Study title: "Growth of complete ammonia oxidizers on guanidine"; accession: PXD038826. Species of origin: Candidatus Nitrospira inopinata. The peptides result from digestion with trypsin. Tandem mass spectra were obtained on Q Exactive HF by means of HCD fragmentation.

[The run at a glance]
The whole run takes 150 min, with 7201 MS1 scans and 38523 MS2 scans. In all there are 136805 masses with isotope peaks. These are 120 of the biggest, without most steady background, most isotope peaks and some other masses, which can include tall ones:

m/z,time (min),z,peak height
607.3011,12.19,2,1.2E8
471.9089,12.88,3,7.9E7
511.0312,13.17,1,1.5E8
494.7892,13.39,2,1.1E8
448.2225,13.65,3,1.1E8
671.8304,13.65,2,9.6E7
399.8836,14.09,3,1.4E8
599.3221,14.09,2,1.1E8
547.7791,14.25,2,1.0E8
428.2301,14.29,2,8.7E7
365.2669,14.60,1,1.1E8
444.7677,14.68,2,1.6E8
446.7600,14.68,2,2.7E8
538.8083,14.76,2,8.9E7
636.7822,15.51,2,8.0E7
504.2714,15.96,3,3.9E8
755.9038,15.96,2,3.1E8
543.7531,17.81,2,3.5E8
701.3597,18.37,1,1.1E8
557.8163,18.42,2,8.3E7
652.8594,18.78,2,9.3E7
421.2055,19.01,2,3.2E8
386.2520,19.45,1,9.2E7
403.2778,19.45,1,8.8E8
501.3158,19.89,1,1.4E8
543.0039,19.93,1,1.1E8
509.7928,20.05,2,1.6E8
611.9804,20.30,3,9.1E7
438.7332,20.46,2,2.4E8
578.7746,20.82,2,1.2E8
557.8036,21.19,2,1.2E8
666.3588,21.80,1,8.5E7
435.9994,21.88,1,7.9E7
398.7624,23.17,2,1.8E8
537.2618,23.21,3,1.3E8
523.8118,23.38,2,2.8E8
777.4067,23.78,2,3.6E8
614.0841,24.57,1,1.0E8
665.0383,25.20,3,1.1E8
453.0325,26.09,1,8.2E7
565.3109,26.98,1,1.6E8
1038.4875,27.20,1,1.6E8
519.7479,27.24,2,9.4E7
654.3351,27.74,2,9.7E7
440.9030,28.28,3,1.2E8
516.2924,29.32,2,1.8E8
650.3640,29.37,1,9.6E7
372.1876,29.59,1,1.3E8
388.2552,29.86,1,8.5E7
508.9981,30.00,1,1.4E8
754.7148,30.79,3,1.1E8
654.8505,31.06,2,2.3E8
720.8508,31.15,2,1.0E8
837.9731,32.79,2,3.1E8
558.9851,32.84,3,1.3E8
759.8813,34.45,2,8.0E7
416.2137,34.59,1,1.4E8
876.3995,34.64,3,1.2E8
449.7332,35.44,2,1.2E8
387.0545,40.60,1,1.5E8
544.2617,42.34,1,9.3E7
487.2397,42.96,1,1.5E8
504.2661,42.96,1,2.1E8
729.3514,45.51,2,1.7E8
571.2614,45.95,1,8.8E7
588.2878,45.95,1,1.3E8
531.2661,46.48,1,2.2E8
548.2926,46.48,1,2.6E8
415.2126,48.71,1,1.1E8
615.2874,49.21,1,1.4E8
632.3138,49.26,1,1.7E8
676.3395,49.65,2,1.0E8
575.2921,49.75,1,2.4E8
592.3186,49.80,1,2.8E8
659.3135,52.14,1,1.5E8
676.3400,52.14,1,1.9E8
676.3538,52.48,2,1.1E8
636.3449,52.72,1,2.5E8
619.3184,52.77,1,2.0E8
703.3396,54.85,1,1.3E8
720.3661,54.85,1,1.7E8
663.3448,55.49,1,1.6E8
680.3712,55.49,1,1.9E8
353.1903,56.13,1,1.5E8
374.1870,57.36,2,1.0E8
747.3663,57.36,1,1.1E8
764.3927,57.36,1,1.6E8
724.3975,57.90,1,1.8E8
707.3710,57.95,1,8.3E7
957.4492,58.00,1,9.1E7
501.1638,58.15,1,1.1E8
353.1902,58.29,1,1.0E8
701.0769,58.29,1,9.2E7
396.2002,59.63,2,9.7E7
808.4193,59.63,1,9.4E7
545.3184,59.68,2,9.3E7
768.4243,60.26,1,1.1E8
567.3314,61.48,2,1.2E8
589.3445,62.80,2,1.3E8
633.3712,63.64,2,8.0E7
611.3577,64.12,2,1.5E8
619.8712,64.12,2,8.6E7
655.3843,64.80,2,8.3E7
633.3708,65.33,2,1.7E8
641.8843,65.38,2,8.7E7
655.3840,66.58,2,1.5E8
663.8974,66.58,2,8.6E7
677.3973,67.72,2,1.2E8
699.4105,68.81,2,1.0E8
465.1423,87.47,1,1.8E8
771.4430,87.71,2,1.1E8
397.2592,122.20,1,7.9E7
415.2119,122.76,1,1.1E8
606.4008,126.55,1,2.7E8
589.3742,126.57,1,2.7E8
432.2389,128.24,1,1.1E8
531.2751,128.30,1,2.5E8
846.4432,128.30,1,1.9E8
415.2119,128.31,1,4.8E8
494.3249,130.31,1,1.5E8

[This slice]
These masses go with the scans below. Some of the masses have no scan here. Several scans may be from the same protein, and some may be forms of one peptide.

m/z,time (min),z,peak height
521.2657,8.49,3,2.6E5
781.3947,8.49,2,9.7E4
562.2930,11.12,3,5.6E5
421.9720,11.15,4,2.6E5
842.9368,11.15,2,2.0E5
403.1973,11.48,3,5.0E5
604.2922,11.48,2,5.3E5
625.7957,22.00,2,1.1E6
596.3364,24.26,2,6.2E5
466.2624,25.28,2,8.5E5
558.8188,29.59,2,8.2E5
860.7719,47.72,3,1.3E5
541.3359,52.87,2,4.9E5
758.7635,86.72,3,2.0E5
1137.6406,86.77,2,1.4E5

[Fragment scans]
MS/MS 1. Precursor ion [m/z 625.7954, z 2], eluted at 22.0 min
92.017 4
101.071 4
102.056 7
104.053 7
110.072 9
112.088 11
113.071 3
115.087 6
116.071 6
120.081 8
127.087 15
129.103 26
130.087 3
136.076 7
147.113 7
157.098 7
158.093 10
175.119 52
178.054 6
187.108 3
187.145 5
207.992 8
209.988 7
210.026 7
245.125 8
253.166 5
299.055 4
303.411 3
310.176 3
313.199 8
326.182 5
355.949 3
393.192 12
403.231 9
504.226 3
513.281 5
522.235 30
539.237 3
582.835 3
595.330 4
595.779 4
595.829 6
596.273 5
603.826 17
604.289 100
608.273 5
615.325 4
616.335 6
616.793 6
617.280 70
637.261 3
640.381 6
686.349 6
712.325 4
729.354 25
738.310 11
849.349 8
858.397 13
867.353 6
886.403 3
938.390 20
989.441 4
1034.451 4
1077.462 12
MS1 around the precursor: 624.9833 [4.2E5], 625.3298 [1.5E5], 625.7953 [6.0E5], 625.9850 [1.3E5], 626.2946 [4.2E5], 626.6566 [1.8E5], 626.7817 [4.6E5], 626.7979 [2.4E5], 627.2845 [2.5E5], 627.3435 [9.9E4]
Sequence: (carb)-IRAETDEMSR (prob. 0.85)
Source protein: Uncharacterized protein (NITINOP_2681, A0A0S4KUA6, Candidatus Nitrospira)
Peak labels: 175.119 is y1; 393.192 is y3; 522.235 is y4; 637.261 is y5; 738.310 is y6; 867.353 is y7; 938.390 is y8; 157.098 is b1; 313.199 is b2; 513.281 is b4; 729.354 is b6; 858.397 is b7; 989.441 is b8; 158.093 is y1-NH3; 245.125 is y2-NH3; 504.226 is y4-H2O; 849.349 is y7-H2O; 1077.462 is y9-NH3; 539.237 is y9-NH3^2+; 712.325 is b6-NH3; 129.103 is a1; 616.793 is p-H2O^2+; 617.280 is p-NH3^2+; 102.056 is imm E; 104.053 is imm M; 112.088 is imm R-NH3

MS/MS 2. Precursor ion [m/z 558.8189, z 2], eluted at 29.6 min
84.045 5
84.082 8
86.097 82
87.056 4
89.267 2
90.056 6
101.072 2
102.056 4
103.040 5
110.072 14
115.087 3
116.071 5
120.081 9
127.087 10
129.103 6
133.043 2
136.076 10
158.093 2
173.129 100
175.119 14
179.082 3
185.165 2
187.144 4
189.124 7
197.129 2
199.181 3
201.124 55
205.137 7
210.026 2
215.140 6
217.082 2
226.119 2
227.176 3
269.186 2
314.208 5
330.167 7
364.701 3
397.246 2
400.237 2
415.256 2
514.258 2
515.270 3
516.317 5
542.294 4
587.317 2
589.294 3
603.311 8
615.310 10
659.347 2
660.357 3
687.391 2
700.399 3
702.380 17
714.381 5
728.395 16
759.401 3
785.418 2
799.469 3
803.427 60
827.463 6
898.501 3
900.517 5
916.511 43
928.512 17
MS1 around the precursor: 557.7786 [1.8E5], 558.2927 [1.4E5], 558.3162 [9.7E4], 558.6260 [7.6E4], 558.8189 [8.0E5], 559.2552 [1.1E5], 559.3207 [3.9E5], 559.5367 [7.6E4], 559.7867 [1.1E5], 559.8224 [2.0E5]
Sequence: SLITVREEVA (prob. 0.99)
Source protein: Uncharacterized protein (NITINOP_2681, A0A0S4KUA6, Candidatus Nitrospira)
Peak labels: 90.056 is y1; 189.124 is y2; 603.311 is y5; 702.380 is y6; 803.427 is y7; 916.511 is y8; 201.124 is b2; 314.208 is b3; 415.256 is b4; 799.469 is b7; 400.237 is b7^2+; 928.512 is b8; 785.418 is y7-H2O; 898.501 is y8-H2O; 397.246 is b4-H2O; 173.129 is a2; 900.517 is a8; 187.144 is internal IT-CO; 197.129 is internal IT-H2O; 199.181 is internal LI-CO; 215.140 is internal IT; 227.176 is internal LI; 84.045 is imm E-H2O; 86.097 is imm L/I; 102.056 is imm E

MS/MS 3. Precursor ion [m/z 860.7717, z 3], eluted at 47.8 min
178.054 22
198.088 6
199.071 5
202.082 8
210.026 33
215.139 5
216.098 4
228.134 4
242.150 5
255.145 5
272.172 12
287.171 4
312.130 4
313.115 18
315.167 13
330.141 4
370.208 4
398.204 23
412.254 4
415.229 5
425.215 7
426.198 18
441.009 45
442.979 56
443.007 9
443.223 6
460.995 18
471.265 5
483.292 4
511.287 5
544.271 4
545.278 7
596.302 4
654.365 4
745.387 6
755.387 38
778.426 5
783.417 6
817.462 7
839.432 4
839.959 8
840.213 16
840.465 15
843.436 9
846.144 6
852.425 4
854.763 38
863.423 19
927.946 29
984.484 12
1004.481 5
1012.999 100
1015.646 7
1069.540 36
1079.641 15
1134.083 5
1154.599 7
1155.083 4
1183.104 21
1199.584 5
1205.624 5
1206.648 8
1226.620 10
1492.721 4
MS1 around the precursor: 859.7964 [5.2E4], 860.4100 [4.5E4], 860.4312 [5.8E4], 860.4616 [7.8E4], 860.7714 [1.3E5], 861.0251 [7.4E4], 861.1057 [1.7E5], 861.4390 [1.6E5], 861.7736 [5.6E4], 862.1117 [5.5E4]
Sequence: QSGGLIGIESEPGRGTTC(cam)TIFFPR (prob. 0.99)
Source protein: histidine kinase (NITINOP_0183, A0A0S4KLB9, Candidatus Nitrospira)
Peak labels: 272.172 is y2; 1199.584 is y10; 755.387 is y13^2+; 863.423 is y15^2+; 927.946 is y16^2+; 984.484 is y17^2+; 1012.999 is y18^2+; 1069.540 is y19^2+; 1154.599 is y21^2+; 1183.104 is y22^2+; 1226.620 is y23^2+; 216.098 is b2; 330.141 is b4; 443.223 is b5; 255.145 is y2-NH3; 1004.481 is y18-NH3^2+; 198.088 is b2-H2O; 199.071 is b2-NH3; 312.130 is b4-H2O; 313.115 is b4-NH3; 425.215 is b5-H2O; 426.198 is b5-NH3; 596.302 is b7-NH3; 415.229 is a5; 854.763 is p-H2O^3+; 202.082 is internal SGG; 215.139 is internal TI; 228.134 is internal GGL; 315.167 is internal SGGL

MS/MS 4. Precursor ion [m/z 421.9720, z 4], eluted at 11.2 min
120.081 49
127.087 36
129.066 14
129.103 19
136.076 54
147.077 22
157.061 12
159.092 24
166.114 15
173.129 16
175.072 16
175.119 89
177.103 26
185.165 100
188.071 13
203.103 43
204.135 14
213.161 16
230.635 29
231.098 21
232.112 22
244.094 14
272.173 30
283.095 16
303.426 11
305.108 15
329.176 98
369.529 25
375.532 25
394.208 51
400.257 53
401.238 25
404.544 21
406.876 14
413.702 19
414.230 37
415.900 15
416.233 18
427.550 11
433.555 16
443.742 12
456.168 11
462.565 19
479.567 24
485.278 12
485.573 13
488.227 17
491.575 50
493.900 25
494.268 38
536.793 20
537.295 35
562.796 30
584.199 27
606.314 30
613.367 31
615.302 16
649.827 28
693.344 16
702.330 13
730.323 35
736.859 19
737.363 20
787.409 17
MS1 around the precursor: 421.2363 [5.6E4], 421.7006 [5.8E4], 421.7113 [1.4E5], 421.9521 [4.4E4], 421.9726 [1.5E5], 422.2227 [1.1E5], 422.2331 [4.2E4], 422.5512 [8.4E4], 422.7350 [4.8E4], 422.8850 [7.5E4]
Sequence: LVSSSSHTVPTEERR (prob. 0.99)
Source protein: ABC transporter, ATP-binding component, Fe3+ transport system (fbpC, A0A0S4KQY5, Candidatus Nitrospira)
Peak labels: 175.119 is y1; 166.114 is y2^2+; 230.635 is y3^2+; 787.409 is y6; 394.208 is y6^2+; 443.742 is y7^2+; 494.268 is y8^2+; 562.796 is y9^2+; 375.532 is y9^3+; 606.314 is y10^2+; 404.544 is y10^3+; 649.827 is y11^2+; 433.555 is y11^3+; 693.344 is y12^2+; 462.565 is y12^3+; 736.859 is y13^2+; 491.575 is y13^3+; 213.161 is b2; 185.165 is a2; 737.363 is y13^2+ iso1

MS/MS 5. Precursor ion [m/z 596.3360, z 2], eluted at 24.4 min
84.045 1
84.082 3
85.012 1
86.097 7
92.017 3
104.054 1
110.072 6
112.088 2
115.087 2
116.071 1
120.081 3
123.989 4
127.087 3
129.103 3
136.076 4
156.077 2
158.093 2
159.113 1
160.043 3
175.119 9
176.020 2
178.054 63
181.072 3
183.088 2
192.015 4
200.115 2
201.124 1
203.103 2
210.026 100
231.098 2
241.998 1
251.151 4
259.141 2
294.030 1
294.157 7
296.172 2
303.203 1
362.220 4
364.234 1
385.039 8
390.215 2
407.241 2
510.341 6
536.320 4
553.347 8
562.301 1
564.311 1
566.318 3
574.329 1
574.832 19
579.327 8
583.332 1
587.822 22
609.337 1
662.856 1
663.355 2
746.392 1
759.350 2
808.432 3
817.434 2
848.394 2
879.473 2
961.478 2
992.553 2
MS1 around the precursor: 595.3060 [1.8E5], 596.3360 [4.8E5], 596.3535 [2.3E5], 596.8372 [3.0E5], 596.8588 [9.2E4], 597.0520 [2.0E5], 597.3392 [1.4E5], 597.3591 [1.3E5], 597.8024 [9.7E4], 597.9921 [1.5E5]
Sequence: (carb)-RLAAQYAVTR (prob. 0.70)
Source protein: histidine kinase (NITINOP_0183, A0A0S4KLB9, Candidatus Nitrospira), if the peptide is right
Peak labels: 175.119 is y1; 609.337 is y5; 808.432 is y7; 879.473 is y8; 992.553 is y9; 200.115 is b1; 583.332 is b5; 746.392 is b6; 817.434 is b7; 158.093 is y1-NH3; 259.141 is y2-NH3; 296.172 is b2-NH3; 587.822 is p-NH3^2+; 84.045 is imm Q-NH3; 86.097 is imm L/I; 112.088 is imm R-NH3; 136.076 is imm Y

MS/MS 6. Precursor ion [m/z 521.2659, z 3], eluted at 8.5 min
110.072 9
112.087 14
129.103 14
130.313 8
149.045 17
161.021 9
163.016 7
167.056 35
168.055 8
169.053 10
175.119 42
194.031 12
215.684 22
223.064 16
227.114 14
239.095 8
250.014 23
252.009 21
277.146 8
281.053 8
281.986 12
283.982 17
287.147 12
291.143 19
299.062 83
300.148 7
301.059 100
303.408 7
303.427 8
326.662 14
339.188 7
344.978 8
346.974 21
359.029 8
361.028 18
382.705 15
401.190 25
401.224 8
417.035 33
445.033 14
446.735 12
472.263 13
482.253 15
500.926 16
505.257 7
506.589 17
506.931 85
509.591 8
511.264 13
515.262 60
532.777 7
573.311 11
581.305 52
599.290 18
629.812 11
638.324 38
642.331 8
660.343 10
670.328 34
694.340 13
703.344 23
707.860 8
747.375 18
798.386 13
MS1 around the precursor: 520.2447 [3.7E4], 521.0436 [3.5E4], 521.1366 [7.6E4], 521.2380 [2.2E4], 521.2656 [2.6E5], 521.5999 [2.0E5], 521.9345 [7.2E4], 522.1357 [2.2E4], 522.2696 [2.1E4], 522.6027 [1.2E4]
Sequence: (carb)-SRNPTAQSSTASRR (prob. 0.85)
Source protein: histidine kinase (NITINOP_0183, A0A0S4KLB9, Candidatus Nitrospira)
Peak labels: 175.119 is y1; 339.188 is y6^2+; 382.705 is y7^2+; 446.735 is y8^2+; 482.253 is y9^2+; 532.777 is y10^2+; 581.305 is y11^2+; 638.324 is y12^2+; 287.147 is b2; 401.190 is b3; 599.290 is b5; 300.148 is b5^2+; 670.328 is b6; 798.386 is b7; 694.340 is b13^2+; 401.224 is y3-NH3; 472.263 is y4-NH3; 573.311 is y5-NH3; 660.343 is y6-NH3; 747.375 is y7-NH3; 629.812 is y12-NH3^2+; 707.860 is y13-NH3^2+; 291.143 is b5-H2O^2+; 326.662 is b6-H2O^2+; 642.331 is a6; 515.262 is p-H2O^3+; 112.087 is imm R-NH3

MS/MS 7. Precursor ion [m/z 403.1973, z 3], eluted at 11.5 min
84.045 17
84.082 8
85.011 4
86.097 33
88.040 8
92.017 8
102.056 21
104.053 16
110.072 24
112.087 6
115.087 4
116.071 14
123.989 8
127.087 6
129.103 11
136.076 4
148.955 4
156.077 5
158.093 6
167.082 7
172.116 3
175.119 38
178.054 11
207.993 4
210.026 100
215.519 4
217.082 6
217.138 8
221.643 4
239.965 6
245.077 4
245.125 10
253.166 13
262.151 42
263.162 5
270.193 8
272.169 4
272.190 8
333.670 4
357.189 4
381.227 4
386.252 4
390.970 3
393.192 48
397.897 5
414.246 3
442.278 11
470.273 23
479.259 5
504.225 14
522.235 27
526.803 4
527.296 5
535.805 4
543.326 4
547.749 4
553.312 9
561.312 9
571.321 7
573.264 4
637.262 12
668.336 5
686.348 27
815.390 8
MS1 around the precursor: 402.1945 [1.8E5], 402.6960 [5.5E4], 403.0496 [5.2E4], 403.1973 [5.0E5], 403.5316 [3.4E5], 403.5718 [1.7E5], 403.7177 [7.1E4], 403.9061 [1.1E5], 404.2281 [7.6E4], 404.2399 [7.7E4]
Relative to scan 1, this peptide measures about 43.01 Da lighter. Shared peaks include that scan's y1, y3, y4 and y5. Moved by the same mass: scan 1's b2 to 270.193, b4 to 470.273, b6 to 686.348, b7 to 815.390.
Sequence: IRAETDEMSR (prob. 0.99)
Source protein: Uncharacterized protein (NITINOP_2681, A0A0S4KUA6, Candidatus Nitrospira)
Peak labels: 175.119 is y1; 262.151 is y2; 393.192 is y3; 522.235 is y4; 637.262 is y5; 547.749 is y9^2+; 270.193 is b2; 470.273 is b4; 571.321 is b5; 686.348 is b6; 815.390 is b7; 158.093 is y1-NH3; 245.125 is y2-NH3; 504.225 is y4-H2O; 253.166 is b2-NH3; 127.087 is b2-NH3^2+; 553.312 is b5-H2O; 668.336 is b6-H2O; 442.278 is a4; 543.326 is a5; 217.082 is internal TD; 245.077 is internal DE; 357.189 is internal RAE; 84.045 is imm E-H2O; 86.097 is imm L/I; 88.040 is imm D; 102.056 is imm E; 104.053 is imm M; 112.087 is imm R-NH3

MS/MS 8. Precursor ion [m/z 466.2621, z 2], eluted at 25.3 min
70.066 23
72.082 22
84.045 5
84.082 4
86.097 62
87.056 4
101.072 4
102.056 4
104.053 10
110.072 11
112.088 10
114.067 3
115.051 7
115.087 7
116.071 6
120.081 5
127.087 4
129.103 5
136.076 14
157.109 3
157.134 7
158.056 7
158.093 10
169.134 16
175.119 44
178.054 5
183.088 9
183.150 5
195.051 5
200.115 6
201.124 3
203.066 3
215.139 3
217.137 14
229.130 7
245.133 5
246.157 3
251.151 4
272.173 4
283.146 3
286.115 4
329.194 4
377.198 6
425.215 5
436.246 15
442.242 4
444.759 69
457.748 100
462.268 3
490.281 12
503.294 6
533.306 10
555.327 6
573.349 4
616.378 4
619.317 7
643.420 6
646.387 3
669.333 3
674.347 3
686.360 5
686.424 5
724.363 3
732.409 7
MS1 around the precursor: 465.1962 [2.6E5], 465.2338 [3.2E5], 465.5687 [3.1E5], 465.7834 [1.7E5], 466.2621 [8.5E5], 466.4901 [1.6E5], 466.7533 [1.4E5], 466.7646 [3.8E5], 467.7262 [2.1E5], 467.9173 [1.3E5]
Sequence: (carb)-RIEIMAR (prob. 0.85)
Source protein: histidine kinase (NITINOP_0183, A0A0S4KLB9, Candidatus Nitrospira)
Peak labels: 175.119 is y1; 246.157 is y2; 377.198 is y3; 490.281 is y4; 732.409 is y6; 200.115 is b1; 442.242 is b3; 555.327 is b4; 157.109 is y1-H2O; 158.093 is y1-NH3; 229.130 is y2-NH3; 425.215 is b3-NH3; 457.748 is p-NH3^2+; 217.137 is internal IM-CO; 245.133 is internal IM; 84.045 is imm E-H2O; 86.097 is imm L/I; 102.056 is imm E; 104.053 is imm M; 112.088 is imm R-NH3

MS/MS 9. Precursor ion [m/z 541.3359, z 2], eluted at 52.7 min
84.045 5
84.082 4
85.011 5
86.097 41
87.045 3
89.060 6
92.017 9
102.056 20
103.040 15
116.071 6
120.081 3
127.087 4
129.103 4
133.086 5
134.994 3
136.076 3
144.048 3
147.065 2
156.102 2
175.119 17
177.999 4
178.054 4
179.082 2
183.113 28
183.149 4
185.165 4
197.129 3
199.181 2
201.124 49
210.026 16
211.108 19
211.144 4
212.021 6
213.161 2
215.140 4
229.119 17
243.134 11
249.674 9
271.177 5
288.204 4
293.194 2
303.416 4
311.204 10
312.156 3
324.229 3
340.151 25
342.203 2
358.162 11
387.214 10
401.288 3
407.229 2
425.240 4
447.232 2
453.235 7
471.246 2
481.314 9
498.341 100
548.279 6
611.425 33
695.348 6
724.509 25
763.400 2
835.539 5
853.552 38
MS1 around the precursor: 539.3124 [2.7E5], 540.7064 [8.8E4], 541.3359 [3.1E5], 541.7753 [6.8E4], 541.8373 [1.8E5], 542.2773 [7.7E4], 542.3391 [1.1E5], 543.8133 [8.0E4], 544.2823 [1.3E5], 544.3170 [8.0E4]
Sequence: EVELLPILR (prob. 0.99)
Source protein: Uncharacterized protein (NITINOP_2681, A0A0S4KUA6, Candidatus Nitrospira)
Peak labels: 175.119 is y1; 288.204 is y2; 401.288 is y3; 498.341 is y4; 249.674 is y4^2+; 611.425 is y5; 724.509 is y6; 853.552 is y7; 229.119 is b2; 358.162 is b3; 471.246 is b4; 271.177 is y2-NH3; 481.314 is y4-NH3; 835.539 is y7-H2O; 211.108 is b2-H2O; 340.151 is b3-H2O; 453.235 is b4-H2O; 102.056 is a1; 201.124 is a2; 183.149 is internal LP-CO; 211.144 is internal LP; 215.140 is internal EL-CO; 243.134 is internal EL; 324.229 is internal LLP; 342.203 is internal VEL; 84.045 is imm E-H2O; 86.097 is imm L/I

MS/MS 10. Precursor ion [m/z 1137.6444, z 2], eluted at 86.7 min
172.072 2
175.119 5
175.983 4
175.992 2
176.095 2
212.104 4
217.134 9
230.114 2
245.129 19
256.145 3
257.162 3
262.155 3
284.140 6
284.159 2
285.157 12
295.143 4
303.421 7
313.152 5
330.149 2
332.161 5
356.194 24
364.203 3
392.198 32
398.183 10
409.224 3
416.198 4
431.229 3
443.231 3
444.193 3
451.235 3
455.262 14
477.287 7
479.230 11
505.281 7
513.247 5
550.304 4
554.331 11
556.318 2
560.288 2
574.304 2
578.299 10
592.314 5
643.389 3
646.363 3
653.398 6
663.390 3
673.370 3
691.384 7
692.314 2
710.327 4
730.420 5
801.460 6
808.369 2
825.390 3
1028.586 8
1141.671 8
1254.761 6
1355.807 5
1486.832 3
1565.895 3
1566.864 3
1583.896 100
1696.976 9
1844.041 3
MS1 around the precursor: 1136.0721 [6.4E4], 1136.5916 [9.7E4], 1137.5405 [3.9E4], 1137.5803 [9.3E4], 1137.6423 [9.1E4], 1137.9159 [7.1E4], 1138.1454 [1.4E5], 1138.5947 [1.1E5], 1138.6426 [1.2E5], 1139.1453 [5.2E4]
Sequence: VSPFFIPMTIINLASGQVAIR (prob. 0.99)
Source protein: 3-oxoacyl-[acyl-carrier-protein] synthase 2 (fabF, A0A0S4KPL3, Candidatus Nitrospira)
Peak labels: 175.119 is y1; 643.389 is y6; 730.420 is y7; 801.460 is y8; 1028.586 is y10; 1141.671 is y11; 1254.761 is y12; 1355.807 is y13; 1486.832 is y14; 1583.896 is y15; 1696.976 is y16; 1844.041 is y17; 284.159 is b3; 431.229 is b4; 578.299 is b5; 691.384 is b6; 1565.895 is y15-H2O; 1566.864 is y15-NH3; 560.288 is b5-H2O; 673.370 is b6-H2O; 550.304 is a5; 663.390 is a6; 217.134 is internal PF-CO; 245.129 is internal PF; 285.157 is internal GQV; 295.143 is internal FF; 330.149 is internal PMT; 332.161 is internal SPF; 356.194 is internal GQVA; 392.198 is internal PFF; 443.231 is internal IPMT; 479.230 is internal SPFF; 505.281 is internal PFFI; 556.318 is internal PMTII

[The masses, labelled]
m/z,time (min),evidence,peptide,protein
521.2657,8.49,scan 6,(carb)-SRNPTAQSSTASRR,histidine kinase (A0A0S4KLB9)
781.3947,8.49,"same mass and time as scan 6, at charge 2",(carb)-SRNPTAQSSTASRR,histidine kinase (A0A0S4KLB9)
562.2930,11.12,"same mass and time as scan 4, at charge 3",LVSSSSHTVPTEERR,fbpC
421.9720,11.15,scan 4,LVSSSSHTVPTEERR,fbpC
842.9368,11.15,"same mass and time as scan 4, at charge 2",LVSSSSHTVPTEERR,fbpC
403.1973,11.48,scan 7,IRAETDEMSR,Uncharacterized protein (A0A0S4KUA6)
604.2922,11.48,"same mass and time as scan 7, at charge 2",IRAETDEMSR,Uncharacterized protein (A0A0S4KUA6)
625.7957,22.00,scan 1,(carb)-IRAETDEMSR,Uncharacterized protein (A0A0S4KUA6)
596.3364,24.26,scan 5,(carb)-RLAAQYAVTR (uncertain),"histidine kinase (A0A0S4KLB9), if the peptide is right"
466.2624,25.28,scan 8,(carb)-RIEIMAR,histidine kinase (A0A0S4KLB9)
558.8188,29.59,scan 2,SLITVREEVA,Uncharacterized protein (A0A0S4KUA6)
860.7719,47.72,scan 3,QSGGLIGIESEPGRGTTC(cam)TIFFPR,histidine kinase (A0A0S4KLB9)
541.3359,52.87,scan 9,EVELLPILR,Uncharacterized protein (A0A0S4KUA6)
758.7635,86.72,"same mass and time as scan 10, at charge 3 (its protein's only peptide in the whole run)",VSPFFIPMTIINLASGQVAIR,fabF (rests on one peptide)
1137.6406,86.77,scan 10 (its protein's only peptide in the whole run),VSPFFIPMTIINLASGQVAIR,fabF (rests on one peptide)

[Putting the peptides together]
- Scans 1, 2, 7 and 9: 3 peptides of Uncharacterized protein (NITINOP_2681, A0A0S4KUA6, Candidatus Nitrospira). These scans cover residues 38-57 and 87-95 of its 238 residues.
- Scans 3, 6 and 8: 3 peptides of histidine kinase (NITINOP_0183, A0A0S4KLB9, Candidatus Nitrospira). These scans cover residues 2-15, 166-172 and 602-625 of its 770 residues. Scan 5 may belong here too.